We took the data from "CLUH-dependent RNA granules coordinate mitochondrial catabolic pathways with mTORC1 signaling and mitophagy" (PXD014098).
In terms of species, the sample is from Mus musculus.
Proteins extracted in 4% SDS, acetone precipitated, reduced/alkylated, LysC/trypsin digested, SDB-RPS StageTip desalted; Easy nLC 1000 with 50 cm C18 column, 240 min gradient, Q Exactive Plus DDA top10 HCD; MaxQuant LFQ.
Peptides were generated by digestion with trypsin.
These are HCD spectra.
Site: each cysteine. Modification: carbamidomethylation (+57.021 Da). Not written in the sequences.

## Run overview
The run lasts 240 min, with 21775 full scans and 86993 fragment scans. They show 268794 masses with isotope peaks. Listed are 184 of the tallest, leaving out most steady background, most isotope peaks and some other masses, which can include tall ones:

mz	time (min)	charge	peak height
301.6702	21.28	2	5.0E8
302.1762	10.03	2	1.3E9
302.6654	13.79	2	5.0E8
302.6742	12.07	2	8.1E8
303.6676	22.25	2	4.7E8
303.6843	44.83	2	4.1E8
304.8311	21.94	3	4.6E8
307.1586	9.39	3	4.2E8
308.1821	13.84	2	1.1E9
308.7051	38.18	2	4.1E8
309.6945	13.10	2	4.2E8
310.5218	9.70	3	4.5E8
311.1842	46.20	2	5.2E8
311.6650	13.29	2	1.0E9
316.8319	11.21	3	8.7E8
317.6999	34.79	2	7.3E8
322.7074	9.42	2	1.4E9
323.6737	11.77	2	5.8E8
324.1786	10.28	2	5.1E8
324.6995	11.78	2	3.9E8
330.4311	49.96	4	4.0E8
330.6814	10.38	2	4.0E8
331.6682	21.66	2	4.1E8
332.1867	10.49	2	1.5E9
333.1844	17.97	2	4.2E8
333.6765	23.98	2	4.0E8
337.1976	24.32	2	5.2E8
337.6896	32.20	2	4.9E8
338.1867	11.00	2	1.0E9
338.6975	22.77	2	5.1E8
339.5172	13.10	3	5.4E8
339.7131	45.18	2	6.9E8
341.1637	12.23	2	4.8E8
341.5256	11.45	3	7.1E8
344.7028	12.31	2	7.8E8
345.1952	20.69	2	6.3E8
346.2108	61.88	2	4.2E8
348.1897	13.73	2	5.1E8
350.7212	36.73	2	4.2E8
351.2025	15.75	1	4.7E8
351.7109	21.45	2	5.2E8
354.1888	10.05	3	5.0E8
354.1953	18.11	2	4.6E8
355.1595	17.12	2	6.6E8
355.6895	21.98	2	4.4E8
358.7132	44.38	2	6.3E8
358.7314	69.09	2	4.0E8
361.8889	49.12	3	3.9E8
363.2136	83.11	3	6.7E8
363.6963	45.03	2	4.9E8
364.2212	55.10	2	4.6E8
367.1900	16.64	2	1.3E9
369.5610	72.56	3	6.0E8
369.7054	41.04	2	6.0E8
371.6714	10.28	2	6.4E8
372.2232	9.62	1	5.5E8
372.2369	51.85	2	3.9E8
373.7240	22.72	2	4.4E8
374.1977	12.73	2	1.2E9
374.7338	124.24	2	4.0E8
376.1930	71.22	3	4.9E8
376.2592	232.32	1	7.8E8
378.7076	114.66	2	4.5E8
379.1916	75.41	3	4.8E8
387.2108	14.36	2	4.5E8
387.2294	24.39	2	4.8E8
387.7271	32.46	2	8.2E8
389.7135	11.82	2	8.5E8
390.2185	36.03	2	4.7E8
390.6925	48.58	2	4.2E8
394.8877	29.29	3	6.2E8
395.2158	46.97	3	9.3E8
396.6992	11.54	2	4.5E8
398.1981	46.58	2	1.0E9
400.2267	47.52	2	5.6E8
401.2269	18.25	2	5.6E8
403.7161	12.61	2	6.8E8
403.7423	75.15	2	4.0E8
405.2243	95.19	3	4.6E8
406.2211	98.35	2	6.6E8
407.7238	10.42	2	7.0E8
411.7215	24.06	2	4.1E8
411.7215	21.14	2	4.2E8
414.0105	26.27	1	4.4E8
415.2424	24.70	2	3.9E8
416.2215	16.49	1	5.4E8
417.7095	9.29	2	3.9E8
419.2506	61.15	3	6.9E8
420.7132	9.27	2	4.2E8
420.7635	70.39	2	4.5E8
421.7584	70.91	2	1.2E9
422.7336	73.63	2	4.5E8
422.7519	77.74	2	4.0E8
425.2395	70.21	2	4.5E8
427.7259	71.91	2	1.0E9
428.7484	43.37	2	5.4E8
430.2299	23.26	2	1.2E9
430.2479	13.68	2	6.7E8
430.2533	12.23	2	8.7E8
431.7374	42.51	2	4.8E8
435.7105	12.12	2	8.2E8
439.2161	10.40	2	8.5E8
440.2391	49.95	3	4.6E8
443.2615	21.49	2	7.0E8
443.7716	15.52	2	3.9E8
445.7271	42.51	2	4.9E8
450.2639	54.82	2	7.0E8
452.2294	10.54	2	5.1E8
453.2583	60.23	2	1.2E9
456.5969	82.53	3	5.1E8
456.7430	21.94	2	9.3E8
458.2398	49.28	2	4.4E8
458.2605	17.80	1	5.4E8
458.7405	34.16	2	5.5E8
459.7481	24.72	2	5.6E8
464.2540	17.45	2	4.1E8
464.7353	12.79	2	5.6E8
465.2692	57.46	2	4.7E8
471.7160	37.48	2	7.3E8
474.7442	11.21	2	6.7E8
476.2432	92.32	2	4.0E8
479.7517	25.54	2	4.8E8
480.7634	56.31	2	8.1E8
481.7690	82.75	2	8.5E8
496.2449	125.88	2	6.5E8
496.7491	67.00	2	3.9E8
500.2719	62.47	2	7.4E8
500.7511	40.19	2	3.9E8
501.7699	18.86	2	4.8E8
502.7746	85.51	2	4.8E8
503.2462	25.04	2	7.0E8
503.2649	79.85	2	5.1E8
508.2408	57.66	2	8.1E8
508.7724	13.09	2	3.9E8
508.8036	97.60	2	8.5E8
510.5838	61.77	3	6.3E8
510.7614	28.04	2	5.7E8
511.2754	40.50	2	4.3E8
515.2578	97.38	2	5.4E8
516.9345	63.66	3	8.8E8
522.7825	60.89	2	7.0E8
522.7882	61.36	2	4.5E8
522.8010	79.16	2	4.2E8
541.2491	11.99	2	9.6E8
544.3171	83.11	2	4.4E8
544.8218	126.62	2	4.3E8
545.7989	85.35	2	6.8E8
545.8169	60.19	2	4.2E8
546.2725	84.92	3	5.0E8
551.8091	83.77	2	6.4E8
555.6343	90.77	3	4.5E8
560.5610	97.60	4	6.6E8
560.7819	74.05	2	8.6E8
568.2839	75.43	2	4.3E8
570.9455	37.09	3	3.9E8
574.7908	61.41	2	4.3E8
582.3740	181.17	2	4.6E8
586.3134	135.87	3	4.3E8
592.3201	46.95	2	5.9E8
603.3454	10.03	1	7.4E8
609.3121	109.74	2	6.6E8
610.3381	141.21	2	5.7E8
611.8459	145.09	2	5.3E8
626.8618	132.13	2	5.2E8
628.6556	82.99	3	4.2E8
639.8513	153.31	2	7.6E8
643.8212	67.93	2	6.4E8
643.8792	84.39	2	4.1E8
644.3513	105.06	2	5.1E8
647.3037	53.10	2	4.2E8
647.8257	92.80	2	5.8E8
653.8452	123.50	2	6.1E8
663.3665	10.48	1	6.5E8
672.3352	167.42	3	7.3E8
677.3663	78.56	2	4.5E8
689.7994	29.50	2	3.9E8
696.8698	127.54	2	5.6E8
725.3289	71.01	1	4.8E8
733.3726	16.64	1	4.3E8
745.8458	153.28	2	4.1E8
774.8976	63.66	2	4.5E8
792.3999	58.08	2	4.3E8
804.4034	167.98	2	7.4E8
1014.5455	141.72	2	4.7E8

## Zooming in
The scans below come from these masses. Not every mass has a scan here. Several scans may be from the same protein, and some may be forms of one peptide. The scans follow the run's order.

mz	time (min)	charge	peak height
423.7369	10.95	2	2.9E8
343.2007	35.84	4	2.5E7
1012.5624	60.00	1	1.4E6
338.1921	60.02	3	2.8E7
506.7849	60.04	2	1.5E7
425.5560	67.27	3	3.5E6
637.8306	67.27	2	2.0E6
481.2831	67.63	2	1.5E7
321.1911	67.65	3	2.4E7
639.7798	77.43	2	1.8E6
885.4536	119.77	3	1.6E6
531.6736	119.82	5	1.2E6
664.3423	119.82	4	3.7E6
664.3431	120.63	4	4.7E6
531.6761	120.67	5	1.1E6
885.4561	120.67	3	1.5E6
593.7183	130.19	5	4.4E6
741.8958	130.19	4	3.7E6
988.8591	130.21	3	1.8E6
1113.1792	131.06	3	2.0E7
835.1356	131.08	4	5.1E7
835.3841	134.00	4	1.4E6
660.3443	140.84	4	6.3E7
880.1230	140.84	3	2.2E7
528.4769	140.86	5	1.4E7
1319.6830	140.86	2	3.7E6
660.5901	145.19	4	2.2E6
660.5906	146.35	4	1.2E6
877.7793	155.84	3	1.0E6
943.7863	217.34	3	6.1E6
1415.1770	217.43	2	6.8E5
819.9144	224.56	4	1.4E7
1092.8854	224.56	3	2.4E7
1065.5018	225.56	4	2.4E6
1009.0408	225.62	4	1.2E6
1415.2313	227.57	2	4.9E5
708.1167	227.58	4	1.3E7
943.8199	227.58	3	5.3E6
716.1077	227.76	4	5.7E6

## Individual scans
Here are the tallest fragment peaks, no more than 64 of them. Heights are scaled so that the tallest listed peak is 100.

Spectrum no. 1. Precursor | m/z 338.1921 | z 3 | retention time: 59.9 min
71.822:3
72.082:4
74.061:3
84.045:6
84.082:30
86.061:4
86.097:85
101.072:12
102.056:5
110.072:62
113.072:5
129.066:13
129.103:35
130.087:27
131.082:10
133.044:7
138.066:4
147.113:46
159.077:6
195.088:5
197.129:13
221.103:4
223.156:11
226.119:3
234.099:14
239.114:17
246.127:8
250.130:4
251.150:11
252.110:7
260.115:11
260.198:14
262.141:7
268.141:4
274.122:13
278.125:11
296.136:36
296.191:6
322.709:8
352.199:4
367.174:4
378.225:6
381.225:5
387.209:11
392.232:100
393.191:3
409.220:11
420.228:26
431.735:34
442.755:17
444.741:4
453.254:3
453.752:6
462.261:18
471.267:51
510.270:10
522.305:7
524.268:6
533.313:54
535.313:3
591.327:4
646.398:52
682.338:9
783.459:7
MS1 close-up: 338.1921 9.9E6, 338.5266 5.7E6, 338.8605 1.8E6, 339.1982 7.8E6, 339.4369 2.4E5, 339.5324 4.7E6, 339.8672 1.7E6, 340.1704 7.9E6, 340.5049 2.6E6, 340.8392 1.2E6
First choice: AGTHILCIK
Conf.: 0.99
Source protein: Pyruvate carboxylase, mitochondrial (Pc, Q05920)
Matched peaks: y1(2+) at 74.061; imm. K-NH3 at 84.082; imm. L/I at 86.097; a2 at 101.072; imm. H at 110.072; b2 at 129.066; y1-H2O at 129.103; y1-NH3 at 130.087; internal GT-CO at 131.082; imm. C(cam) at 133.044; y1 at 147.113; internal GT at 159.077; internal TH-H2O at 221.103; internal HI-CO at 223.156; internal TH at 239.114; internal LC-CO at 246.127; internal HI at 251.150; y2 at 260.198; internal LC at 274.122; internal GTH-H2O at 278.125; internal GTH at 296.136; internal THI at 352.199; b4 at 367.174; internal ILC at 387.209; y6(2+) at 392.232; internal GTHI at 409.220; y3 at 420.228; y7(2+) at 442.755; y8-H2O(2+) at 462.261; y8(2+) at 471.267; internal HILC at 524.268; y4 at 533.313; y5 at 646.398; y6 at 783.459

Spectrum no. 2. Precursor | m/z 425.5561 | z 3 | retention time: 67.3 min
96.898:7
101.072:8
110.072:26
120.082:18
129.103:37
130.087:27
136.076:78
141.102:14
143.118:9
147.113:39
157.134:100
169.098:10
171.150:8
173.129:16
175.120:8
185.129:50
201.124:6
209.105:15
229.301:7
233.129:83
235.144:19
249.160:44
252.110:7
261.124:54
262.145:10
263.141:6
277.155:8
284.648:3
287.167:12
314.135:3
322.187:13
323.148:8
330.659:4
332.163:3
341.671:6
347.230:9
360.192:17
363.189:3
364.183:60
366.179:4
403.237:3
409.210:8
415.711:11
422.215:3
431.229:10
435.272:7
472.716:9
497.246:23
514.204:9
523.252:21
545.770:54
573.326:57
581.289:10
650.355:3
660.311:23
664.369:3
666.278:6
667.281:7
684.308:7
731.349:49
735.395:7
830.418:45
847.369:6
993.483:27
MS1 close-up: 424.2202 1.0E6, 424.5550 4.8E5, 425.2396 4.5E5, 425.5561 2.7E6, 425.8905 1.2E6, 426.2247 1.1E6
First choice: IAPYVAHNFN[Deamidated]K
Conf.: 0.98
Source protein: Pyruvate carboxylase, mitochondrial (Pc, Q05920)
Matched peaks: imm. H at 110.072; imm. F at 120.082; y1-H2O at 129.103; y1-NH3 at 130.087; imm. Y at 136.076; internal AP-CO at 141.102; y1 at 147.113; a2 at 157.134; internal AP at 169.098; b2 at 185.129; internal AH at 209.105; internal PY-CO at 233.129; internal YV-CO at 235.144; internal HN at 252.110; internal PY at 261.124; internal YV at 263.141; internal AHN at 323.148; y5(2+) at 330.659; internal APY at 332.163; internal PYV at 360.192; y9(3+) at 364.183; y6(2+) at 366.179; y3 at 409.210; y7(2+) at 415.711; internal VAHN at 422.215; internal APYV at 431.229; y8(2+) at 497.246; internal HNFN[Deamidated] at 514.204; y4 at 523.252; y9(2+) at 545.770; y10(2+) at 581.289; y5 at 660.311; y6 at 731.349; y7 at 830.418; y8 at 993.483

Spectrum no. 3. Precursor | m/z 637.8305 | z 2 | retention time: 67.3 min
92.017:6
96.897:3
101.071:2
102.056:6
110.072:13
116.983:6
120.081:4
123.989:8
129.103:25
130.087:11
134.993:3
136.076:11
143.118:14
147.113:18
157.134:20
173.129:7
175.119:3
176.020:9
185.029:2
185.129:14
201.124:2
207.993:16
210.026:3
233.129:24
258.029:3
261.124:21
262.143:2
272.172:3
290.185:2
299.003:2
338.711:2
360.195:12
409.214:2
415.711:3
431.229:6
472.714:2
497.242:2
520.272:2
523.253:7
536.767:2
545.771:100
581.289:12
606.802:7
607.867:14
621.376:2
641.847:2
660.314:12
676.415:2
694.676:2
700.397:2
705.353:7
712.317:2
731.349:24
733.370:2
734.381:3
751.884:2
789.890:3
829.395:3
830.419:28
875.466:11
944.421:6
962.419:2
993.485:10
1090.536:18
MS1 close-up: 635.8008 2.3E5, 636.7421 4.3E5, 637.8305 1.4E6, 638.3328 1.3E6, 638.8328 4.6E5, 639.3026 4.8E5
The same neutral mass as scan 2, in a different charge state and at about the same time. Shared peaks include scan 2's y5, y6, y7, y7(2+), y8, y8(2+), y9(2+) and y10(2+).
First choice: IAPYVAHNFN[Deamidated]K
Conf.: 0.98
Source protein: Pyruvate carboxylase, mitochondrial (Pc, Q05920)
Matched peaks: imm. H at 110.072; imm. F at 120.081; y1-H2O at 129.103; y1-NH3 at 130.087; imm. Y at 136.076; y1 at 147.113; a2 at 157.134; b2 at 185.129; internal PY-CO at 233.129; internal PY at 261.124; y2 at 262.143; internal PYV at 360.195; y3 at 409.214; y7(2+) at 415.711; internal APYV at 431.229; y8(2+) at 497.242; y4 at 523.253; y9(2+) at 545.771; y10(2+) at 581.289; y5 at 660.314; y6 at 731.349; y7 at 830.419; y8 at 993.485; y9 at 1090.536

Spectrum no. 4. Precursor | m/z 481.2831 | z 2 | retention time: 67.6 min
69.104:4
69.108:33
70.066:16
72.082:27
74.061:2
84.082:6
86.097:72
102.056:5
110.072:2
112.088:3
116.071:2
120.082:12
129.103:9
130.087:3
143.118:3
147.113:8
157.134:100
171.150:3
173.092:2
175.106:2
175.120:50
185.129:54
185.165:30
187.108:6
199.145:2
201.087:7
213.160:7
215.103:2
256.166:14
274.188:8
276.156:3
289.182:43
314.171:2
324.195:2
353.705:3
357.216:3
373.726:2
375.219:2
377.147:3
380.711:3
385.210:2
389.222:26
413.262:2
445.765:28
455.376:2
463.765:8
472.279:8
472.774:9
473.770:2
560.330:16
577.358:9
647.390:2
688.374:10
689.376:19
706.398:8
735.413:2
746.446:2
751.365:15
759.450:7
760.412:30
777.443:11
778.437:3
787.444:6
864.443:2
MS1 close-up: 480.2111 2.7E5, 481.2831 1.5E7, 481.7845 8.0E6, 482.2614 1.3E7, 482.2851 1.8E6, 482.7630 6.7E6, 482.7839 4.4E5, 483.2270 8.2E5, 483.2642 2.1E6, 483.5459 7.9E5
First choice: ALAEFRVR
Conf.: 0.99
Source protein: Pyruvate carboxylase, mitochondrial (Pc, Q05920)
Matched peaks: imm. V at 72.082; imm. L/I at 86.097; imm. E at 102.056; imm. R-NH3 at 112.088; imm. F at 120.082; a2 at 157.134; internal AE-CO at 173.092; y1 at 175.120; b2 at 185.129; internal AE at 201.087; b3 at 256.166; y2 at 274.188; y4(2+) at 289.182; internal LAE at 314.171; y5(2+) at 353.705; a4 at 357.216; y6-NH3(2+) at 380.711; b4 at 385.210; y6(2+) at 389.222; y3-NH3 at 413.262; y7(2+) at 445.765; p-H2O(2+) at 472.279; p-NH3(2+) at 472.774; y4-NH3 at 560.330; y4 at 577.358; b6 at 688.374; y5-NH3 at 689.376; y5 at 706.398; a7 at 759.450; y6-NH3 at 760.412; y6 at 777.443; b7 at 787.444

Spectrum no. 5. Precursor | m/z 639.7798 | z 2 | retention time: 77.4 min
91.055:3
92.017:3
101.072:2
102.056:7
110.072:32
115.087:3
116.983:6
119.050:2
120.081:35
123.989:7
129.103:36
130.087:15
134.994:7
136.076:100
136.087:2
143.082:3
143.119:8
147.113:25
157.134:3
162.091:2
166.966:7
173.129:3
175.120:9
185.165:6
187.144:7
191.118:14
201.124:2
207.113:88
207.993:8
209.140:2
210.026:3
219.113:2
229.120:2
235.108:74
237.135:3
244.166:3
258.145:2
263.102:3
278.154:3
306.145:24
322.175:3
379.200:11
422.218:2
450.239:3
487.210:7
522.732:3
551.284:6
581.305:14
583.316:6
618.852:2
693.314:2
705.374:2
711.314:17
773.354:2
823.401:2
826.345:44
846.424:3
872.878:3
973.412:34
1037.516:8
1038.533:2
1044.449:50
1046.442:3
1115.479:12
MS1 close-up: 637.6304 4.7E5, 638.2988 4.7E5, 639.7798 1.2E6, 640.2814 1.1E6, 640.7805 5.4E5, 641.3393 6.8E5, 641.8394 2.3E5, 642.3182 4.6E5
First choice: YAAFDCTATMK
Conf.: 0.99
Source protein: Pyruvate carboxylase, mitochondrial (Pc, Q05920)
Matched peaks: internal AA-CO at 115.087; imm. F at 120.081; y1-H2O at 129.103; y1-NH3 at 130.087; imm. Y at 136.076; internal AA at 143.082; y1 at 147.113; internal AF-CO at 191.118; a2 at 207.113; internal AF at 219.113; b2 at 235.108; internal FD at 263.102; y2 at 278.154; b3 at 306.145; y3 at 379.200; y4 at 450.239; y8(2+) at 487.210; y9(2+) at 522.732; y5 at 551.284; y6-H2O at 693.314; y6 at 711.314; y7 at 826.345; y8 at 973.412; y9 at 1044.449; y10 at 1115.479

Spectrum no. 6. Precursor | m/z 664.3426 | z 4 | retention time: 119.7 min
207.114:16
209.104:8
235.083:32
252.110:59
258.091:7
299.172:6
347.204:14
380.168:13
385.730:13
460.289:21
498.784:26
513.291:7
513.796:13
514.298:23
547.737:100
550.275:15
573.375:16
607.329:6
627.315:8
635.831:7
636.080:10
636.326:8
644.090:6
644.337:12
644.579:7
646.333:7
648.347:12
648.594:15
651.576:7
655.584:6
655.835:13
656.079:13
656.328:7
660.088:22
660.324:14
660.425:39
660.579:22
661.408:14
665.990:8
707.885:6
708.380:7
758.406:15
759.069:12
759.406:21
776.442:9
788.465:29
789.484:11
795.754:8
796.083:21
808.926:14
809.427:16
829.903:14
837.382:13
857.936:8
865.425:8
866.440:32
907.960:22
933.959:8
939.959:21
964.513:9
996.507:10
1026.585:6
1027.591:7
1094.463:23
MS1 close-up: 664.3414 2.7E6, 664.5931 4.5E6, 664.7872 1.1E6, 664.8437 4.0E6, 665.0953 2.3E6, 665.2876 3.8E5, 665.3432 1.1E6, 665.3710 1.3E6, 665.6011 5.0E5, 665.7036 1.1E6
First choice: NHQGLLLM[Oxidation]DTTFRDAHQSLLATR
Conf.: 0.99
Source protein: Pyruvate carboxylase, mitochondrial (Pc, Q05920)
Matched peaks: internal AH at 209.104; b2-NH3 at 235.083; b2 at 252.110; internal QGL at 299.172; y3 at 347.204; b3 at 380.168; y7-H2O(2+) at 385.730; y4 at 460.289; y9(2+) at 498.784; b5 at 550.275; y5 at 573.375; y22(4+) at 635.831; y22(4+) isotope at 636.080; y22(4+) 2nd isotope at 636.326; b6-NH3 at 646.333; p-CH4SO(4+) at 648.347; p-CH4SO(4+) isotope at 648.594; p-NH3(4+) at 660.088; y12(2+) at 707.885; y12(2+) isotope at 708.380; y13(2+) at 758.406; y20(3+) at 759.069; y20(3+) isotope at 759.406; b7 at 776.442; y7 at 788.465; y14(2+) at 808.926; y14(2+) isotope at 809.427; b14(2+) at 829.903; y15-NH3(2+) at 857.936; b15(2+) at 865.425; y15(2+) at 866.440; y16-CH4SO(2+) at 907.960; b16(2+) at 933.959; y16(2+) at 939.959; y17(2+) at 996.507

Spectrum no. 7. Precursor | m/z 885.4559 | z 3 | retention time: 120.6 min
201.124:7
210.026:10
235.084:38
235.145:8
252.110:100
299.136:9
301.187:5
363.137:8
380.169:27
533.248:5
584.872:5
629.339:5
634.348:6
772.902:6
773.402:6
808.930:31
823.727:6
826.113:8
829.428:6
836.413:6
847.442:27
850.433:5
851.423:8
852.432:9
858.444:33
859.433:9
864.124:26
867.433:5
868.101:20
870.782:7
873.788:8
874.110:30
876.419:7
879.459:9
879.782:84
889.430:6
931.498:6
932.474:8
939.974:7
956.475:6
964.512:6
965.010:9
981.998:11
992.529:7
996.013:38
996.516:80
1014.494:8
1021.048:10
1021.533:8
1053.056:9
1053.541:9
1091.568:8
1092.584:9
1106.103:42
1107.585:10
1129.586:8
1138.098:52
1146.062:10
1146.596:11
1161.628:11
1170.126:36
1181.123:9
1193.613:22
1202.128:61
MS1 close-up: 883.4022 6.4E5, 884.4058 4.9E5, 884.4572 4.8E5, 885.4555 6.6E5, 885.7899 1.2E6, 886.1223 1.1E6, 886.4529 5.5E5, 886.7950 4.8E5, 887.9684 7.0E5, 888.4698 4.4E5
The same neutral mass as scan 6, in a different charge state. Recurring here: scan 6's b2, b3, y14(2+), y16(2+) and y17(2+).
First choice: NHQGLLLM[Oxidation]DTTFRDAHQSLLATR
Conf.: 0.90
Source protein: Pyruvate carboxylase, mitochondrial (Pc, Q05920)
Matched peaks: internal SL at 201.124; b2-NH3 at 235.084; b2 at 252.110; b3-NH3 at 363.137; b3 at 380.169; b5-NH3 at 533.248; y11(2+) at 634.348; y14(2+) at 808.930; y22(3+) at 847.442; p-CH4SO(3+) at 864.124; p-H2O(3+) at 879.459; p-NH3(3+) at 879.782; y16(2+) at 939.974; y17-CH4SO(2+) at 964.512; y17-CH4SO(2+) isotope at 965.010; y17(2+) at 996.516; y18-CH4SO(2+) at 1021.048; y18(2+) at 1053.056; y20-CH4SO(2+) at 1106.103; y20-NH3(2+) at 1129.586; y20(2+) at 1138.098; b20-NH3(2+) at 1146.062; y21-CH4SO(2+) at 1170.126; y21-NH3(2+) at 1193.613; y21(2+) at 1202.128

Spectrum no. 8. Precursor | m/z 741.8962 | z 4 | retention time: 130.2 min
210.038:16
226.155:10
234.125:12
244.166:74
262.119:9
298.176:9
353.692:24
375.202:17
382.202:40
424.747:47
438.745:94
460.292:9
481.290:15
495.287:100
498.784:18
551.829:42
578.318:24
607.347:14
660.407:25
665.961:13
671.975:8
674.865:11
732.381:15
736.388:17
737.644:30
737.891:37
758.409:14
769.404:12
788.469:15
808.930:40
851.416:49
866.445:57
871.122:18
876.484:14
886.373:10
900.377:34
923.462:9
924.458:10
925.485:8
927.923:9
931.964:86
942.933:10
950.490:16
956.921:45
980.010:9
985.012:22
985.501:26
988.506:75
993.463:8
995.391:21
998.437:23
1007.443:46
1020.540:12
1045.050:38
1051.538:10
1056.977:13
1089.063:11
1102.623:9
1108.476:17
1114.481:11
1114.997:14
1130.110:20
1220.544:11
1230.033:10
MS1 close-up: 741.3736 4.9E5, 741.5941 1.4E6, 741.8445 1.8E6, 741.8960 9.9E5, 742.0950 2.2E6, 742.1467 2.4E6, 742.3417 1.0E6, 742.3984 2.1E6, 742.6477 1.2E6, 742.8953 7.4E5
Against scan 6, this peptide measures about 310.21 Da heavier. The peaks in common include scan 6's y4, y7, y9(2+), y13(2+), y14(2+) and y15(2+). Moved by the same mass, divided by the ion's charge: scan 6's b14(2+) to 985.012 (b17(2+) here), b15(2+) to 1020.540 (b18(2+) here), b16(2+) to 1089.063 (b19(2+) here).
First choice: AVRNHQGLLLMDTTFRDAHQSLLATR
Conf.: 0.99
Source protein: Pyruvate carboxylase, mitochondrial (Pc, Q05920)
Matched peaks: b6(2+) at 353.692; b7(2+) at 382.202; b8(2+) at 438.745; y4 at 460.292; b9(2+) at 495.287; y9(2+) at 498.784; b10(2+) at 551.829; b5 at 578.318; y6 at 660.407; b12(2+) at 674.865; p-NH3(4+) at 737.644; p-NH3(4+) isotope at 737.891; y13(2+) at 758.409; y7 at 788.469; y14(2+) at 808.930; y15(2+) at 866.445; b8 at 876.484; y16-NH3(2+) at 923.462; y16(2+) at 931.964; b17(2+) at 985.012; y17(2+) at 988.506; b18(2+) at 1020.540; y18(2+) at 1045.050; b19(2+) at 1089.063; y20(2+) at 1130.110

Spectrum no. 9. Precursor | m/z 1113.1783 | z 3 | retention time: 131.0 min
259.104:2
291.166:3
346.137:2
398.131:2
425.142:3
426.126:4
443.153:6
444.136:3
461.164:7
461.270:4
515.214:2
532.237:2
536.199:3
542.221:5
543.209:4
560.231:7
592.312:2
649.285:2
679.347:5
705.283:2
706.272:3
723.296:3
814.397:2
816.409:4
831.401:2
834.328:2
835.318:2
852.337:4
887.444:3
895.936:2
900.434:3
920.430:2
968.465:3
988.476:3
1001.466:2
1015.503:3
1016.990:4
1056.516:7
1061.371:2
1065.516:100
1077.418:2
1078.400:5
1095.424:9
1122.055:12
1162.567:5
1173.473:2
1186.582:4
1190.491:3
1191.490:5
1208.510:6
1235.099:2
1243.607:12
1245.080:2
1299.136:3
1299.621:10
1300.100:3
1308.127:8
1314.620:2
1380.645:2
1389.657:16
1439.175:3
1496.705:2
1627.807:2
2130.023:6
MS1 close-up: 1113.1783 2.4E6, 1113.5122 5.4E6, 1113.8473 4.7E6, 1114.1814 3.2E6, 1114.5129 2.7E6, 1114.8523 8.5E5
First choice: SGNSDVYENEIPGGQYTNLHFQAHSMGLGSK
Conf.: 0.99
Source protein: Pyruvate carboxylase, mitochondrial (Pc, Q05920)
Matched peaks: b3 at 259.104; y3 at 291.166; b4 at 346.137; b5-H2O at 443.153; b5-NH3 at 444.136; b5 at 461.164; y5 at 461.270; a6 at 532.237; internal YENE at 536.199; b6-H2O at 542.221; b6-NH3 at 543.209; b6 at 560.231; y6 at 592.312; y7 at 679.347; b7-H2O at 705.283; b7-NH3 at 706.272; b7 at 723.296; y15(2+) at 814.397; y8 at 816.409; b8-H2O at 834.328; b8-NH3 at 835.318; b8 at 852.337; y9 at 887.444; y16(2+) at 895.936; y18(2+) at 988.476; y10 at 1015.503; y19(2+) at 1016.990; y20-H2O(2+) at 1056.516; y20(2+) at 1065.516; b10-H2O at 1077.418; b10-NH3 at 1078.400; b10 at 1095.424; y21(2+) at 1122.055; y11 at 1162.567; y22(2+) at 1186.582; b11-H2O at 1190.491; b11-NH3 at 1191.490; b11 at 1208.510; y23-NH3(2+) at 1235.099; y23(2+) at 1243.607; y12 at 1299.621; y24(2+) at 1308.127; y25-H2O(2+) at 1380.645; y25(2+) at 1389.657; y26(2+) at 1439.175; y27(2+) at 1496.705; y15 at 1627.807; y20 at 2130.023

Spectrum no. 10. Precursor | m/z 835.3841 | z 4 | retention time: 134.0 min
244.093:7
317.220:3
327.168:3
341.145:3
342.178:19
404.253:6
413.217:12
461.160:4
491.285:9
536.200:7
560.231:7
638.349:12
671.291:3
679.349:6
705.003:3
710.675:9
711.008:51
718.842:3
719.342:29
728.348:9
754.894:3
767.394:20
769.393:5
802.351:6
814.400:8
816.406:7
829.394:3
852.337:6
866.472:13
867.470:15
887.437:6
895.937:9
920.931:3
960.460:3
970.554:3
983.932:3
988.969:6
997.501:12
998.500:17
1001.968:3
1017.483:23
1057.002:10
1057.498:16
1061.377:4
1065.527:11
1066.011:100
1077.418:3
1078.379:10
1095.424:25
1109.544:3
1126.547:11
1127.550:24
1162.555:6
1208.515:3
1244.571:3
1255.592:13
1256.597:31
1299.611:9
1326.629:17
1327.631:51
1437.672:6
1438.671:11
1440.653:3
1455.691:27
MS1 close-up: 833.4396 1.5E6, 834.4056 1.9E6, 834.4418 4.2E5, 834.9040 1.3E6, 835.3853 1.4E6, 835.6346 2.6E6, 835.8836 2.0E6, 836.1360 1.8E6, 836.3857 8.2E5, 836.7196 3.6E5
Against scan 9, the neutral mass is about 0.99 Da heavier. The peaks in common include scan 9's b11, y7, y8, y9, y11, y12, y15(2+) and y16(2+). Moved by the same mass, divided by the ion's charge: scan 9's y18(2+) to 988.969, y19(2+) to 1017.483, y20(2+) to 1066.011.
First choice: SGNSDVYENEIPGGQ[Deamidated]YTNLHFQAHSMGLGSK
Conf.: 0.98
Source protein: Pyruvate carboxylase, mitochondrial (Pc, Q05920)
Matched peaks: internal EN at 244.093; internal PGGQ[Deamidated] at 341.145; y4 at 404.253; b5 at 461.160; internal YENE at 536.200; b6 at 560.231; y7 at 679.349; y20(3+) at 711.008; y15(2+) at 814.400; y8 at 816.406; b8 at 852.337; y9 at 887.437; y16(2+) at 895.937; y17(2+) at 960.460; y18(2+) at 988.969; y10-H2O at 997.501; y19(2+) at 1017.483; y20-H2O(2+) at 1057.002; y20-NH3(2+) at 1057.498; y20(2+) at 1066.011; b10-H2O at 1077.418; b10-NH3 at 1078.379; b10 at 1095.424; y11 at 1162.555; b11 at 1208.515; y12 at 1299.611

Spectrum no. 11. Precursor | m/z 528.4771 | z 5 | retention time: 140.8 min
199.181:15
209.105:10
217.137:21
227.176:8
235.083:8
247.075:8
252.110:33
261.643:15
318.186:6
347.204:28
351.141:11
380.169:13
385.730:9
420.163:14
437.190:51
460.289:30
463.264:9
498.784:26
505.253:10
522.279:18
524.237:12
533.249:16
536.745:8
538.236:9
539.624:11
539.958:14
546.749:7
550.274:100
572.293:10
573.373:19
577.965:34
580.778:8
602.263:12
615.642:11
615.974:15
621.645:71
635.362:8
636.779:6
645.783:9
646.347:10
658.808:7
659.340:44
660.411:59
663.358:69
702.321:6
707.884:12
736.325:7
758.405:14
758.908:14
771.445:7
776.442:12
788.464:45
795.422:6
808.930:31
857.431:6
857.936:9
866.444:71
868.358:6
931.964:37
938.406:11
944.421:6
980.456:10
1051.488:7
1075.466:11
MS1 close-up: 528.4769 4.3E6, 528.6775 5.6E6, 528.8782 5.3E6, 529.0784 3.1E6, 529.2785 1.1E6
Compared with scan 6, this peptide measures about 15.99 Da lighter. Shared peaks include scan 6's y4, y5, y7, y9(2+), y12(2+), y13(2+), y14(2+) and y15(2+). Shifted by that mass, divided by the ion's charge: that scan's b15(2+) to 857.431, y16(2+) to 931.964.
First choice: NHQGLLLMDTTFRDAHQSLLATR
Conf.: 0.99
Source protein: Pyruvate carboxylase, mitochondrial (Pc, Q05920)
Matched peaks: internal LL-CO at 199.181; internal AH at 209.105; internal LL at 227.176; b2-NH3 at 235.083; internal MD at 247.075; b2 at 252.110; y3 at 347.204; b3 at 380.169; y7-H2O(2+) at 385.730; b4-NH3 at 420.163; b4 at 437.190; y4 at 460.289; y8(2+) at 463.264; y9(2+) at 498.784; a5 at 522.279; b5-NH3 at 533.249; y14(3+) at 539.624; y14(3+) isotope at 539.958; b5 at 550.274; y5 at 573.373; y15(3+) at 577.965; y16(3+) at 621.645; a6 at 635.362; y17(3+) at 659.340; y6 at 660.411; b6 at 663.358; y12(2+) at 707.884; y13(2+) at 758.405; y13(2+) isotope at 758.908; b7 at 776.442; y7 at 788.464; y14(2+) at 808.930; b15(2+) at 857.431; y15-NH3(2+) at 857.936; y15(2+) at 866.444; y16(2+) at 931.964

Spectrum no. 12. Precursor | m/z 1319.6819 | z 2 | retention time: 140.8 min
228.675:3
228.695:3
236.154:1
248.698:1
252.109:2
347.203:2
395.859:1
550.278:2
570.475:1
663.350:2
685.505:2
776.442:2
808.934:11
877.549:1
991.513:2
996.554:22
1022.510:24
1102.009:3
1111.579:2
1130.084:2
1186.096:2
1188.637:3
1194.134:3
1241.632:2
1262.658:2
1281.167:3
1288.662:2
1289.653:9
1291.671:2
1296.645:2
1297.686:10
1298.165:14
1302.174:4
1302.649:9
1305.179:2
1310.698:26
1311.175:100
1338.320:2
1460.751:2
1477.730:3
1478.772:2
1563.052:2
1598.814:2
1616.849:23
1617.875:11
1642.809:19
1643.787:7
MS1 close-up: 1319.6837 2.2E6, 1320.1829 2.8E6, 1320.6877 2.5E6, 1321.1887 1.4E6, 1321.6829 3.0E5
Same neutral mass as scan 11, at another charge and at about the same time. The peaks in common include scan 11's b2, b5, b6, b7, y3 and y14(2+).
First choice: NHQGLLLMDTTFRDAHQSLLATR
Conf.: 0.90
Source protein: Pyruvate carboxylase, mitochondrial (Pc, Q05920)
Matched peaks: b2 at 252.109; y3 at 347.203; b5 at 550.278; b6 at 663.350; b7 at 776.442; y14(2+) at 808.934; y9 at 996.554; b9 at 1022.510; y10 at 1111.579; y20(2+) at 1130.084; y21(2+) at 1194.134; y22(2+) at 1262.658; p-H2O(2+) at 1310.698; p-NH3(2+) at 1311.175; y14-H2O at 1598.814; y14 at 1616.849; b14 at 1642.809

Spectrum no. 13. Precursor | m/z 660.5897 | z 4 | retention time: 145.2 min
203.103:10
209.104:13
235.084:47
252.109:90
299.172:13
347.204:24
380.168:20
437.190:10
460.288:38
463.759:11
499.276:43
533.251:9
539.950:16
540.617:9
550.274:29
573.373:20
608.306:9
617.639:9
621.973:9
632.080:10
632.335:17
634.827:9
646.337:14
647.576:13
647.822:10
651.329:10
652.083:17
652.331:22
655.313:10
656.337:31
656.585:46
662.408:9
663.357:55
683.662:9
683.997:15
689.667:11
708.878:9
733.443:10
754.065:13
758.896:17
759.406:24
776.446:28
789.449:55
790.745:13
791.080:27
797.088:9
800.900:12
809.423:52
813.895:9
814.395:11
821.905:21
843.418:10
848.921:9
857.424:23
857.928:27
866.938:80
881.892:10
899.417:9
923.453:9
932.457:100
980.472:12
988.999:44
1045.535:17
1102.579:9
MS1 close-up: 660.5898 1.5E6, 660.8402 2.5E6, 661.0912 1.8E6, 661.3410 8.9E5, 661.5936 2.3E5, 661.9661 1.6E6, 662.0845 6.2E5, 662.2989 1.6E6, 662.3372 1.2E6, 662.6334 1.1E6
Against scan 12, the neutral mass is about 0.98 Da heavier. The peaks in common include scan 12's b2, b5, b6, b7 and y3. Moved by the same mass, divided by the ion's charge: scan 12's y14(2+) to 809.423.
First choice: NHQGLLLMDTTFRDAHQ[Deamidated]SLLATR
Conf.: 0.98
Source protein: Pyruvate carboxylase, mitochondrial (Pc, Q05920)
Matched peaks: internal TT at 203.103; internal AH at 209.104; b2-NH3 at 235.084; b2 at 252.109; internal QGL at 299.172; y3 at 347.204; b3 at 380.168; b4 at 437.190; y4 at 460.288; y8(2+) at 463.759; y9(2+) at 499.276; b5-NH3 at 533.251; y14(3+) at 539.950; b5 at 550.274; y5 at 573.373; b16(3+) at 617.639; y16(3+) at 621.973; y22(4+) at 632.080; y22(4+) isotope at 632.335; b6-NH3 at 646.337; p-NH3(4+) at 656.337; p-NH3(4+) isotope at 656.585; b6 at 663.357; b18(3+) at 689.667; y20(3+) at 754.065; y13(2+) at 758.896; b7 at 776.446; y7 at 789.449; y14(2+) at 809.423; b14(2+) at 821.905; b15(2+) at 857.424; y15-H2O(2+) at 857.928; y15(2+) at 866.938; y16-H2O(2+) at 923.453; y16(2+) at 932.457; y17(2+) at 988.999; y18(2+) at 1045.535

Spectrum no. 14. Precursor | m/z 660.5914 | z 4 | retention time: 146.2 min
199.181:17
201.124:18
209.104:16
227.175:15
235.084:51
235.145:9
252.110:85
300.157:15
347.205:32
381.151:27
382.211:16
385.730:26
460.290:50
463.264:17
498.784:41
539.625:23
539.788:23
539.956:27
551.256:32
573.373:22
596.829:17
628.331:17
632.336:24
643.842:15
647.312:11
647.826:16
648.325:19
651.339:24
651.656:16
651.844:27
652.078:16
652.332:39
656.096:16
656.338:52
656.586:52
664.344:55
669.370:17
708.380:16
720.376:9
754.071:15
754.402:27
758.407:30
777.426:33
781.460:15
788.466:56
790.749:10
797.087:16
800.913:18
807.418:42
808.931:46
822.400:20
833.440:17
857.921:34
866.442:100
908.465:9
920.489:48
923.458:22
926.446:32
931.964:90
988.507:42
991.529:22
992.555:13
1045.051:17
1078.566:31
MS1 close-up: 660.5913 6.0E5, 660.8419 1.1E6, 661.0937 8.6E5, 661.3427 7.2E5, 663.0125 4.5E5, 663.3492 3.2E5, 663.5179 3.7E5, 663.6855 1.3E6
The same precursor as scan 13. A modification may sit on another residue here, which would move the fragments between the two sites. Shared peaks include scan 13's b2, y3, y4 and y5.
First choice: NHQ[Deamidated]GLLLMDTTFRDAHQSLLATR
Conf.: 0.98
Source protein: Pyruvate carboxylase, mitochondrial (Pc, Q05920)
Matched peaks: internal LL-CO at 199.181; internal SL at 201.124; internal AH at 209.104; internal LL at 227.175; b2-NH3 at 235.084; b2 at 252.110; internal Q[Deamidated]GL at 300.157; y3 at 347.205; b3 at 381.151; y7-H2O(2+) at 385.730; y4 at 460.290; y8(2+) at 463.264; y9(2+) at 498.784; y14(3+) at 539.625; y14(3+) isotope at 539.956; b5 at 551.256; y5 at 573.373; b6-NH3 at 647.312; p-H2O(4+) at 656.096; p-NH3(4+) at 656.338; p-NH3(4+) isotope at 656.586; b6 at 664.344; y13(2+) at 758.407; b7 at 777.426; y7 at 788.466; y14(2+) at 808.931; b14(2+) at 822.400; b15(2+) at 857.921; y15(2+) at 866.442; b8 at 908.465; y16-NH3(2+) at 923.458; b16(2+) at 926.446; y16(2+) at 931.964; y17(2+) at 988.507; y18(2+) at 1045.051

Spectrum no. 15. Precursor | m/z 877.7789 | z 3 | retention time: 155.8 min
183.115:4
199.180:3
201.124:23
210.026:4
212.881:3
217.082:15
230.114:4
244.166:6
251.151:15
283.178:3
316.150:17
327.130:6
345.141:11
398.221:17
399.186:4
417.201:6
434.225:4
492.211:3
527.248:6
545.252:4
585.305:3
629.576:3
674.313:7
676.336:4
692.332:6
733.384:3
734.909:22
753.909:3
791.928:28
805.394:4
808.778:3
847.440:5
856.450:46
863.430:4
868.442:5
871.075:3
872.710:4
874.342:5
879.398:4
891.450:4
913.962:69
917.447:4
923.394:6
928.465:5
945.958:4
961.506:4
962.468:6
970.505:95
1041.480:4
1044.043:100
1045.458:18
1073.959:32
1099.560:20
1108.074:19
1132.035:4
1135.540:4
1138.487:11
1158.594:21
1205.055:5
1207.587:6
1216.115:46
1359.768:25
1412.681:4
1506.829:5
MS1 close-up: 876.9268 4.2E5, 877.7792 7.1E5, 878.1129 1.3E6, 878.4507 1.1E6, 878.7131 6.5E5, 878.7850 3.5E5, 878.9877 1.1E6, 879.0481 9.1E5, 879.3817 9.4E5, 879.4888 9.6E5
First choice: TVDTQFIDENPELFQLRPAQNR
Conf.: 0.99
Source protein: Pyruvate carboxylase, mitochondrial (Pc, Q05920)
Matched peaks: b2-H2O at 183.115; b2 at 201.124; internal DT at 217.082; internal TQ at 230.114; b3 at 316.150; internal DTQ-H2O at 327.130; internal DTQ at 345.141; b4-H2O at 399.186; b4 at 417.201; internal DTQF at 492.211; b5-H2O at 527.248; b5 at 545.252; y5 at 585.305; b6-H2O at 674.313; b6 at 692.332; y12(2+) at 734.909; y13(2+) at 791.928; y14-H2O(2+) at 847.440; y14(2+) at 856.450; y15(2+) at 913.962; y16-H2O(2+) at 961.506; y16(2+) at 970.505; y17(2+) at 1044.043; b19-NH3(2+) at 1099.560; b19(2+) at 1108.074; y19(2+) at 1158.594; y20-NH3(2+) at 1207.587; y20(2+) at 1216.115

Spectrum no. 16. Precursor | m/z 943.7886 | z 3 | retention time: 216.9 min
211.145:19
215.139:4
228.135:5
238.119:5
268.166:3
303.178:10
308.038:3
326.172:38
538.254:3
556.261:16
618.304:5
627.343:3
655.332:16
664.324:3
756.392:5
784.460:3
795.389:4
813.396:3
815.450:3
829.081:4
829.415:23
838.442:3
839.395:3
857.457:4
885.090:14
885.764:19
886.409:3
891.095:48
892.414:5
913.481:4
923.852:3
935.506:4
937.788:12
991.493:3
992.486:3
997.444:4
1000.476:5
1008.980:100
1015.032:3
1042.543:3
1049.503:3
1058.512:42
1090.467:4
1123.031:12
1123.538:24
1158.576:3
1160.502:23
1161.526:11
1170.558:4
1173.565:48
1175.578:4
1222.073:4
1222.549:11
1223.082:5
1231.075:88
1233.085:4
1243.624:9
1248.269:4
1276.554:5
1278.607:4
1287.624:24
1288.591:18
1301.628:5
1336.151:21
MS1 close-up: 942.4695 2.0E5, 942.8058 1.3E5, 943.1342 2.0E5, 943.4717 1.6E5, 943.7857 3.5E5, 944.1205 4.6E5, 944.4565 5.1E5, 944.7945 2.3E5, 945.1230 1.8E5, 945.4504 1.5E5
First choice: GTPLDTEVPLERVFDYSEYWEGAR
Conf.: 0.99
Source protein: Pyruvate carboxylase, mitochondrial (Pc, Q05920)
Matched peaks: internal PL at 211.145; a3 at 228.135; b3-H2O at 238.119; y3 at 303.178; internal PLD at 326.172; internal PLDTE at 556.261; y5 at 618.304; internal PLDTEV at 655.332; b8-H2O at 795.389; b8 at 813.396; y13(2+) at 839.395; y22(3+) at 891.095; y7-H2O at 892.414; p-H2O(3+) at 937.788; y8 at 997.444; y16-NH3(2+) at 1000.476; y16(2+) at 1008.980; y17-H2O(2+) at 1049.503; y17(2+) at 1058.512; y18(2+) at 1123.031; y18(2+) isotope at 1123.538; y9 at 1160.502; y19(2+) at 1173.565; y20-H2O(2+) at 1222.073; y20-NH3(2+) at 1222.549; y20(2+) at 1231.075; y21-H2O(2+) at 1278.607; y21(2+) at 1287.624; y22(2+) at 1336.151

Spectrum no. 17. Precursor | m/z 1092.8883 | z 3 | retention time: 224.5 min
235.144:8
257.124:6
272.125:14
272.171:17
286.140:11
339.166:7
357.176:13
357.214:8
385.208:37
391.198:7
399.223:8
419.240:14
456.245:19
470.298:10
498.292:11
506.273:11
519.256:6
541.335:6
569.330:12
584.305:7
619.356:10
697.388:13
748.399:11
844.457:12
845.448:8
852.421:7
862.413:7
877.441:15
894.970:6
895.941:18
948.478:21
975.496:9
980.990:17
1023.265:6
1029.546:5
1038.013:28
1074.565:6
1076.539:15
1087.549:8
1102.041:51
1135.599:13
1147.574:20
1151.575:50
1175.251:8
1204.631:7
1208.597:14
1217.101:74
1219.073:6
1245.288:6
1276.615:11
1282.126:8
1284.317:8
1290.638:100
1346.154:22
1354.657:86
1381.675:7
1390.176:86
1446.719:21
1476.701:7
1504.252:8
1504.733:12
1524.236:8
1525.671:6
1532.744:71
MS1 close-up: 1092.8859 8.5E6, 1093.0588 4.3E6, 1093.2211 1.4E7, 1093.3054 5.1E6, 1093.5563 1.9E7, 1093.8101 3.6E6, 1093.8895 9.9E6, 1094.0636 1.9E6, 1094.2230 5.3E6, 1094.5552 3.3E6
First choice: IVGDLAQFMVQNGLSRAEAEAQAEELSFPR
Conf.: 0.99
Source protein: Pyruvate carboxylase, mitochondrial (Pc, Q05920)
Matched peaks: internal VGD at 272.125; y2 at 272.171; internal GDL at 286.140; internal GDLA at 357.176; a4 at 357.214; b4 at 385.208; y3 at 419.240; a5 at 470.298; b5 at 498.292; y4 at 506.273; a6 at 541.335; b6 at 569.330; y5 at 619.356; b7 at 697.388; y6 at 748.399; b8 at 844.457; y15(2+) at 852.421; y7 at 877.441; y16(2+) at 895.941; y8 at 948.478; b9 at 975.496; y18(2+) at 980.990; y19(2+) at 1038.013; b10 at 1074.565; y9 at 1076.539; y20(2+) at 1102.041; y10 at 1147.574; y21(2+) at 1151.575; y22(2+) at 1217.101; y11 at 1276.615; y23-NH3(2+) at 1282.126; y23(2+) at 1290.638; y24-NH3(2+) at 1346.154; y24(2+) at 1354.657; y25-NH3(2+) at 1381.675; y25(2+) at 1390.176; y26(2+) at 1446.719; y13 at 1476.701; y28-NH3(2+) at 1524.236; y28(2+) at 1532.744

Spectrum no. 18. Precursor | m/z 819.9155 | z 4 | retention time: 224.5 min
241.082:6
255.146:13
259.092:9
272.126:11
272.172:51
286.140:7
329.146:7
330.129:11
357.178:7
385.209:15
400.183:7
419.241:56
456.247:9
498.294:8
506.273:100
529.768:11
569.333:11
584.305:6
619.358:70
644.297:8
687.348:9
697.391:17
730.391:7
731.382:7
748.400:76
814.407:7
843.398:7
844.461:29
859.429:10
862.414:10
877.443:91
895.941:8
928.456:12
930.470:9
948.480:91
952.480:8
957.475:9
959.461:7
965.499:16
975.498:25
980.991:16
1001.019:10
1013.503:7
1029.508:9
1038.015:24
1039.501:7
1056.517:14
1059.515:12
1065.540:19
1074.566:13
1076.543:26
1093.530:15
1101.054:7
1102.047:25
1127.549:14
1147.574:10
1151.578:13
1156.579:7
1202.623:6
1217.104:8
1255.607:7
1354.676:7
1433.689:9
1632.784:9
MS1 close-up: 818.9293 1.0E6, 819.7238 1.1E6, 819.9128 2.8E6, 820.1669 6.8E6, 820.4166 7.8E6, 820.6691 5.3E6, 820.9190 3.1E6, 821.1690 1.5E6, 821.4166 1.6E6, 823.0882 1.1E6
Same neutral mass as scan 17, at another charge and at about the same time. The peaks in common include that scan's y9, y10, y16(2+), y18(2+), y19(2+), y20(2+), y21(2+) and y22(2+).
First choice: IVGDLAQFMVQNGLSRAEAEAQAEELSFPR
Conf.: 0.99
Source protein: Pyruvate carboxylase, mitochondrial (Pc, Q05920)
Matched peaks: internal EE-H2O at 241.082; y2-NH3 at 255.146; internal EE at 259.092; internal VGD at 272.126; y2 at 272.172; internal GDL at 286.140; internal EAQ at 329.146; internal EAE at 330.129; internal GDLA at 357.178; b4 at 385.209; internal AEAQ at 400.183; y3 at 419.241; b5 at 498.294; y4 at 506.273; y9-H2O(2+) at 529.768; b6 at 569.333; y5 at 619.358; b7 at 697.391; y6-H2O at 730.391; y6 at 748.400; b8 at 844.461; y7-H2O at 859.429; y7 at 877.443; y16(2+) at 895.941; y8-H2O at 930.470; y8 at 948.480; y17(2+) at 952.480; b18(2+) at 965.499; b9 at 975.498; y18(2+) at 980.991; b19(2+) at 1001.019; y19-NH3(2+) at 1029.508; y19(2+) at 1038.015; y9-NH3 at 1059.515; b20(2+) at 1065.540; b10 at 1074.566; y9 at 1076.543; y20-NH3(2+) at 1093.530; b21(2+) at 1101.054; y20(2+) at 1102.047; y10 at 1147.574; y21(2+) at 1151.578; b22-NH3(2+) at 1156.579; b11 at 1202.623; y22(2+) at 1217.104

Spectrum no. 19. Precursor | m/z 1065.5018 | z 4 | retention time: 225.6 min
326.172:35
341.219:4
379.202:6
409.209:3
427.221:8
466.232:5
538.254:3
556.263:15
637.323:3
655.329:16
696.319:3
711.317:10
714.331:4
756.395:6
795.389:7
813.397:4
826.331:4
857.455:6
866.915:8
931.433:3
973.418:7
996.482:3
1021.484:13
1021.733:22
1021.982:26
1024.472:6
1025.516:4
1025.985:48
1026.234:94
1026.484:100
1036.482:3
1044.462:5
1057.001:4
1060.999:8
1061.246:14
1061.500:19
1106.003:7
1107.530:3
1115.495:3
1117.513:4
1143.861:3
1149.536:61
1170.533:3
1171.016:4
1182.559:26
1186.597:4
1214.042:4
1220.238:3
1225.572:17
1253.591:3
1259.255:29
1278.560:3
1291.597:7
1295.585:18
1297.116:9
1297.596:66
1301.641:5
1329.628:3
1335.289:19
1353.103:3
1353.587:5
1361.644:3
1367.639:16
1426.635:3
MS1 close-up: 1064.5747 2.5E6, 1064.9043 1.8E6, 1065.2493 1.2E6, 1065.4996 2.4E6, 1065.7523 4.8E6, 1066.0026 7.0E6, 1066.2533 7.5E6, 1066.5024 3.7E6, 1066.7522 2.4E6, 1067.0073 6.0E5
Relative to scan 5, the neutral mass is about 2980.43 Da heavier. The peaks in common include that scan's y3, y6, y7, y8, y9 and y10.
First choice: GTPLDTEVPLERVFDYSEYWEGARGLYAAFDCTATMK
Conf.: 0.99
Source protein: Pyruvate carboxylase, mitochondrial (Pc, Q05920)
Matched peaks: internal PLD at 326.172; y3 at 379.202; internal TPLD at 427.221; b5-H2O at 466.232; internal PLDTE at 556.263; internal PLDTEV at 655.329; y12(2+) at 696.319; y6 at 711.317; b7 at 714.331; b8-H2O at 795.389; b8 at 813.397; y7 at 826.331; y16(2+) at 866.915; y17(2+) at 931.433; y8 at 973.418; y18(2+) at 1024.472; y35(4+) at 1025.985; y35(4+) isotope at 1026.234; y35(4+) 2nd isotope at 1026.484; y26(3+) at 1036.482; y9 at 1044.462; p-H2O(4+) at 1060.999; p-NH3(4+) at 1061.246; p-NH3(4+) isotope at 1061.500; y19(2+) at 1106.003; y10 at 1115.495; y29(3+) at 1149.536; y20(2+) at 1170.533; y30(3+) at 1182.559; y21(2+) at 1214.042; y31(3+) at 1225.572; y32(3+) at 1259.255; y11 at 1278.560; y22(2+) at 1295.585; y33(3+) at 1297.596; y34(3+) at 1335.289; y23(2+) at 1353.103; y35(3+) at 1367.639; y24(2+) at 1426.635

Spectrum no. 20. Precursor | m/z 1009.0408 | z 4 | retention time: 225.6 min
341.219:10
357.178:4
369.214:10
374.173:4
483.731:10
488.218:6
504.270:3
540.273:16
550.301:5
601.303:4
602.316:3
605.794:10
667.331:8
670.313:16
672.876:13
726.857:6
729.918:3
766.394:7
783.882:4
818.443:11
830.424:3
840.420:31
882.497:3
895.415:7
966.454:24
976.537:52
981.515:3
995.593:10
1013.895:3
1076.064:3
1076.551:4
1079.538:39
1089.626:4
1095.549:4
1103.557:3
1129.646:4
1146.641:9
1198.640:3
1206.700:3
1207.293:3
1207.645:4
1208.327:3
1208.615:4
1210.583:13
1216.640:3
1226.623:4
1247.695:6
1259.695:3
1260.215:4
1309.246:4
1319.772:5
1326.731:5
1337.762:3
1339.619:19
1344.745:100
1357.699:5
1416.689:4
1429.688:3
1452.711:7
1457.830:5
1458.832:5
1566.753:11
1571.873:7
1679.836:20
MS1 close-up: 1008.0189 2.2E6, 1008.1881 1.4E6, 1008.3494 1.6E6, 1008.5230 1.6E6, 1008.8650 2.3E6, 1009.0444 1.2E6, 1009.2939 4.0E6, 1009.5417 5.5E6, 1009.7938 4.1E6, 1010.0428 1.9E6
First choice: LQELRELIPNIPFQMLLRGANAVGYTNYPDNVVFK
Conf.: 0.90
Source protein: Pyruvate carboxylase, mitochondrial (Pc, Q05920)
Matched peaks: y7 at 818.443; b7 at 882.497; y8 at 981.515; b8 at 995.593; y9 at 1095.549; b10 at 1206.700; y22-H2O(2+) at 1226.623; b22(2+) at 1259.695; b23(2+) at 1309.246; b11 at 1319.772; b24(2+) at 1337.762; y24(2+) at 1357.699; y12 at 1416.689

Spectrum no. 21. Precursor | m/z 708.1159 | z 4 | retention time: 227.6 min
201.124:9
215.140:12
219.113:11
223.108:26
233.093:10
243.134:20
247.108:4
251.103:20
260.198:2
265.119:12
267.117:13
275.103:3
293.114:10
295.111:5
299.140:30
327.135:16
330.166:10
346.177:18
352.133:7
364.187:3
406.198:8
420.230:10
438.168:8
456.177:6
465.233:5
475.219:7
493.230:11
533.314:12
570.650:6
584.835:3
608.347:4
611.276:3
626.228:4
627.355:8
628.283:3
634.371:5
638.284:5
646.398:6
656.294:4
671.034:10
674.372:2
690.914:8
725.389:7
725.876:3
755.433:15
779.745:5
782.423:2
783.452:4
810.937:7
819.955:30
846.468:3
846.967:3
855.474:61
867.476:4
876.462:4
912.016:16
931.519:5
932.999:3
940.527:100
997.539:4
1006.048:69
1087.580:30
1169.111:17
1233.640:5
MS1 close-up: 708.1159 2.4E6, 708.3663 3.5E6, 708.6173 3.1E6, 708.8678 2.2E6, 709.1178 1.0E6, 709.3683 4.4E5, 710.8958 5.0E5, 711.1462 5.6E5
Against scan 1, this peptide measures about 1816.88 Da heavier. The peaks in common include scan 1's y2, y3, y4, y5 and y6.
First choice: YSLEYYMGLAEELVRAGTHILCIK
Conf.: 0.99
Source protein: Pyruvate carboxylase, mitochondrial (Pc, Q05920)
Matched peaks: internal SL at 201.124; internal LE-CO at 215.140; a2 at 223.108; b2-H2O at 233.093; internal LE at 243.134; b2 at 251.103; y2 at 260.198; internal EY-CO at 265.119; internal YM-CO at 267.117; internal EY-H2O at 275.103; internal EY at 293.114; internal YM at 295.111; internal YY-CO at 299.140; internal YY at 327.135; internal SLE at 330.166; b3-H2O at 346.177; internal YMG at 352.133; b3 at 364.187; internal LEY at 406.198; y3 at 420.230; internal EYY-H2O at 438.168; internal EYY at 456.177; a4 at 465.233; b4-H2O at 475.219; b4 at 493.230; y4 at 533.314; y15(3+) at 570.650; y10(2+) at 584.835; y16(3+) at 608.347; y17(3+) at 627.355; y11(2+) at 634.371; b5-H2O at 638.284; y5 at 646.398; b5 at 656.294; y18(3+) at 671.034; y12(2+) at 690.914; y19(3+) at 725.389; y13(2+) at 755.433; y20(3+) at 779.745; y6 at 783.452; y14(2+) at 819.955; y15-H2O(2+) at 846.468; y15-NH3(2+) at 846.967; y15(2+) at 855.474; y7-NH3 at 867.476; y16(2+) at 912.016; y17-H2O(2+) at 931.519; y17(2+) at 940.527; y18-NH3(2+) at 997.539; y18(2+) at 1006.048; y19(2+) at 1087.580; y20(2+) at 1169.111; y21(2+) at 1233.640

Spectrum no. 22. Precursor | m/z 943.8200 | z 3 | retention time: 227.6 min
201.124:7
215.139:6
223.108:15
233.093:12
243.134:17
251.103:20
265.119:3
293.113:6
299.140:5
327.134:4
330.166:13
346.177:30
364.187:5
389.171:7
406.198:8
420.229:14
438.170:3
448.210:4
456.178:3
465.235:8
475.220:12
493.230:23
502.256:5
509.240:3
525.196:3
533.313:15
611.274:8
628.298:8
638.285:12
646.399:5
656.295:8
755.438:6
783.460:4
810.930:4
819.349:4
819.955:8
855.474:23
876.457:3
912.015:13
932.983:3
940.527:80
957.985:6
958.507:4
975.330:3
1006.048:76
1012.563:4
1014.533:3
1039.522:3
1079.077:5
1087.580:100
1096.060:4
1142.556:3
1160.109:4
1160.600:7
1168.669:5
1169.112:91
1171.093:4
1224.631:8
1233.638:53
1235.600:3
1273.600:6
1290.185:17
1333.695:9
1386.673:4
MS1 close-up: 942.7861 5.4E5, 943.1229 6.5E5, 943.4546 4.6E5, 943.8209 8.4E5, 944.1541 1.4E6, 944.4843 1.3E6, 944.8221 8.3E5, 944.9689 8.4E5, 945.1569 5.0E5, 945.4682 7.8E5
The same neutral mass as scan 21, in a different charge state and at about the same time. The peaks in common include scan 21's y14(2+), y15(2+), y16(2+), y17(2+), y18(2+), y19(2+), y20(2+) and y21(2+).
First choice: YSLEYYMGLAEELVRAGTHILCIK
Conf.: 0.99
Source protein: Pyruvate carboxylase, mitochondrial (Pc, Q05920)
Matched peaks: internal SL at 201.124; internal LE-CO at 215.139; a2 at 223.108; b2-H2O at 233.093; internal LE at 243.134; b2 at 251.103; internal EY-CO at 265.119; internal EY at 293.113; internal YY-CO at 299.140; internal YY at 327.134; internal SLE at 330.166; b3-H2O at 346.177; b3 at 364.187; internal LEY at 406.198; y3 at 420.229; internal EYY-H2O at 438.170; internal EYY at 456.178; a4 at 465.235; b4-H2O at 475.220; b4 at 493.230; y4 at 533.313; a5 at 628.298; b5-H2O at 638.285; y5 at 646.399; b5 at 656.295; y13(2+) at 755.438; y6 at 783.460; y14(2+) at 819.955; y15(2+) at 855.474; y16(2+) at 912.015; y17(2+) at 940.527; y18(2+) at 1006.048; y9 at 1012.563; y19(2+) at 1087.580; y20-H2O(2+) at 1160.109; y20-NH3(2+) at 1160.600; y10 at 1168.669; y20(2+) at 1169.112; y21-H2O(2+) at 1224.631; y21(2+) at 1233.638; y22(2+) at 1290.185; y23(2+) at 1333.695

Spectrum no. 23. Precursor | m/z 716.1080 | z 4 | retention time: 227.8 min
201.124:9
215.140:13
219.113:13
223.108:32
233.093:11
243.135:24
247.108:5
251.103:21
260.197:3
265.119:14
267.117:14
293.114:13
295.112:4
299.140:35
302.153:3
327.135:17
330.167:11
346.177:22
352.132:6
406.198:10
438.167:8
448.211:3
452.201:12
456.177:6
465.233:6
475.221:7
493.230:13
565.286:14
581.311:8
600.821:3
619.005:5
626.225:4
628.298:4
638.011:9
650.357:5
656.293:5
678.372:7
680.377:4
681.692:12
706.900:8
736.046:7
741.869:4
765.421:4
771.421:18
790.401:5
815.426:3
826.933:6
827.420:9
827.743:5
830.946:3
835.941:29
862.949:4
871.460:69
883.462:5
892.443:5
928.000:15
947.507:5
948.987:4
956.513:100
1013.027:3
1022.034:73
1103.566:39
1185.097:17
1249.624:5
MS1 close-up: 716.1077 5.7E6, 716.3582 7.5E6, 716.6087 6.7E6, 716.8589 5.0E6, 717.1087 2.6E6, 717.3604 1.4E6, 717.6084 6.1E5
First choice: unassigned

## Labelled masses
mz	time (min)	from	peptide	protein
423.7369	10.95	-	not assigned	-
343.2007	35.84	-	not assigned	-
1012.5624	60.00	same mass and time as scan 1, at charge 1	AGTHILCIK	Pc
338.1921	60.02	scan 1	AGTHILCIK	Pc
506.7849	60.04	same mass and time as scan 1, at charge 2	AGTHILCIK	Pc
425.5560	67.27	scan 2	IAPYVAHNFN[Deamidated]K	Pc
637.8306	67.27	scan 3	IAPYVAHNFN[Deamidated]K	Pc
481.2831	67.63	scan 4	ALAEFRVR	Pc
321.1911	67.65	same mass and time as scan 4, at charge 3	ALAEFRVR	Pc
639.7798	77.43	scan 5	YAAFDCTATMK	Pc
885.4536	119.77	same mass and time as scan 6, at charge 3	NHQGLLLM[Oxidation]DTTFRDAHQSLLATR	Pc
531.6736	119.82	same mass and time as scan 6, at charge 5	NHQGLLLM[Oxidation]DTTFRDAHQSLLATR	Pc
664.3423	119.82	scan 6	NHQGLLLM[Oxidation]DTTFRDAHQSLLATR	Pc
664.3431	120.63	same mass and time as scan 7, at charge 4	NHQGLLLM[Oxidation]DTTFRDAHQSLLATR	Pc
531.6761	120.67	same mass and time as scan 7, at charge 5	NHQGLLLM[Oxidation]DTTFRDAHQSLLATR	Pc
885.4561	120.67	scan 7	NHQGLLLM[Oxidation]DTTFRDAHQSLLATR	Pc
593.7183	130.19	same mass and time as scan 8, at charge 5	AVRNHQGLLLMDTTFRDAHQSLLATR	Pc
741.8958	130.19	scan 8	AVRNHQGLLLMDTTFRDAHQSLLATR	Pc
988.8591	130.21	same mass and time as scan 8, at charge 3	AVRNHQGLLLMDTTFRDAHQSLLATR	Pc
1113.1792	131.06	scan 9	SGNSDVYENEIPGGQYTNLHFQAHSMGLGSK	Pc
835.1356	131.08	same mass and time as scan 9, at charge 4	SGNSDVYENEIPGGQYTNLHFQAHSMGLGSK	Pc
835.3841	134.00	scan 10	SGNSDVYENEIPGGQ[Deamidated]YTNLHFQAHSMGLGSK	Pc
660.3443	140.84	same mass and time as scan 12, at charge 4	NHQGLLLMDTTFRDAHQSLLATR	Pc
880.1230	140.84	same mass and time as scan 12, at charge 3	NHQGLLLMDTTFRDAHQSLLATR	Pc
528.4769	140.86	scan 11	NHQGLLLMDTTFRDAHQSLLATR	Pc
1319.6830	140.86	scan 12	NHQGLLLMDTTFRDAHQSLLATR	Pc
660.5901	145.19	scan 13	NHQGLLLMDTTFRDAHQ[Deamidated]SLLATR	Pc
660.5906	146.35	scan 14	NHQ[Deamidated]GLLLMDTTFRDAHQSLLATR	Pc
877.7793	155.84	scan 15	TVDTQFIDENPELFQLRPAQNR	Pc
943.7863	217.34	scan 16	GTPLDTEVPLERVFDYSEYWEGAR	Pc
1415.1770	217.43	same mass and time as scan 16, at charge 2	GTPLDTEVPLERVFDYSEYWEGAR	Pc
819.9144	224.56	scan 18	IVGDLAQFMVQNGLSRAEAEAQAEELSFPR	Pc
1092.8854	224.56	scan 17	IVGDLAQFMVQNGLSRAEAEAQAEELSFPR	Pc
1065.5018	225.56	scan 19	GTPLDTEVPLERVFDYSEYWEGARGLYAAFDCTATMK	Pc
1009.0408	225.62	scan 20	LQELRELIPNIPFQMLLRGANAVGYTNYPDNVVFK	Pc
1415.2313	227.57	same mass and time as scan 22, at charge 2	YSLEYYMGLAEELVRAGTHILCIK	Pc
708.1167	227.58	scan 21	YSLEYYMGLAEELVRAGTHILCIK	Pc
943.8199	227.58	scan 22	YSLEYYMGLAEELVRAGTHILCIK	Pc
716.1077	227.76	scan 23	not assigned	-

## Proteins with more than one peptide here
- Scans 1, 2, 3, 4, 5, 6, 7, 8, 9, 10, 11, 12, 13, 14, 15, 16, 17, 18, 19, 20, 21 and 22: 13 peptides of Pyruvate carboxylase, mitochondrial (Pc, Q05920). These scans cover residues 446-453, 475-496, 556-581, 590-600, 627-661, 718-741, 819-886 and 913-942 of its 1178 residues.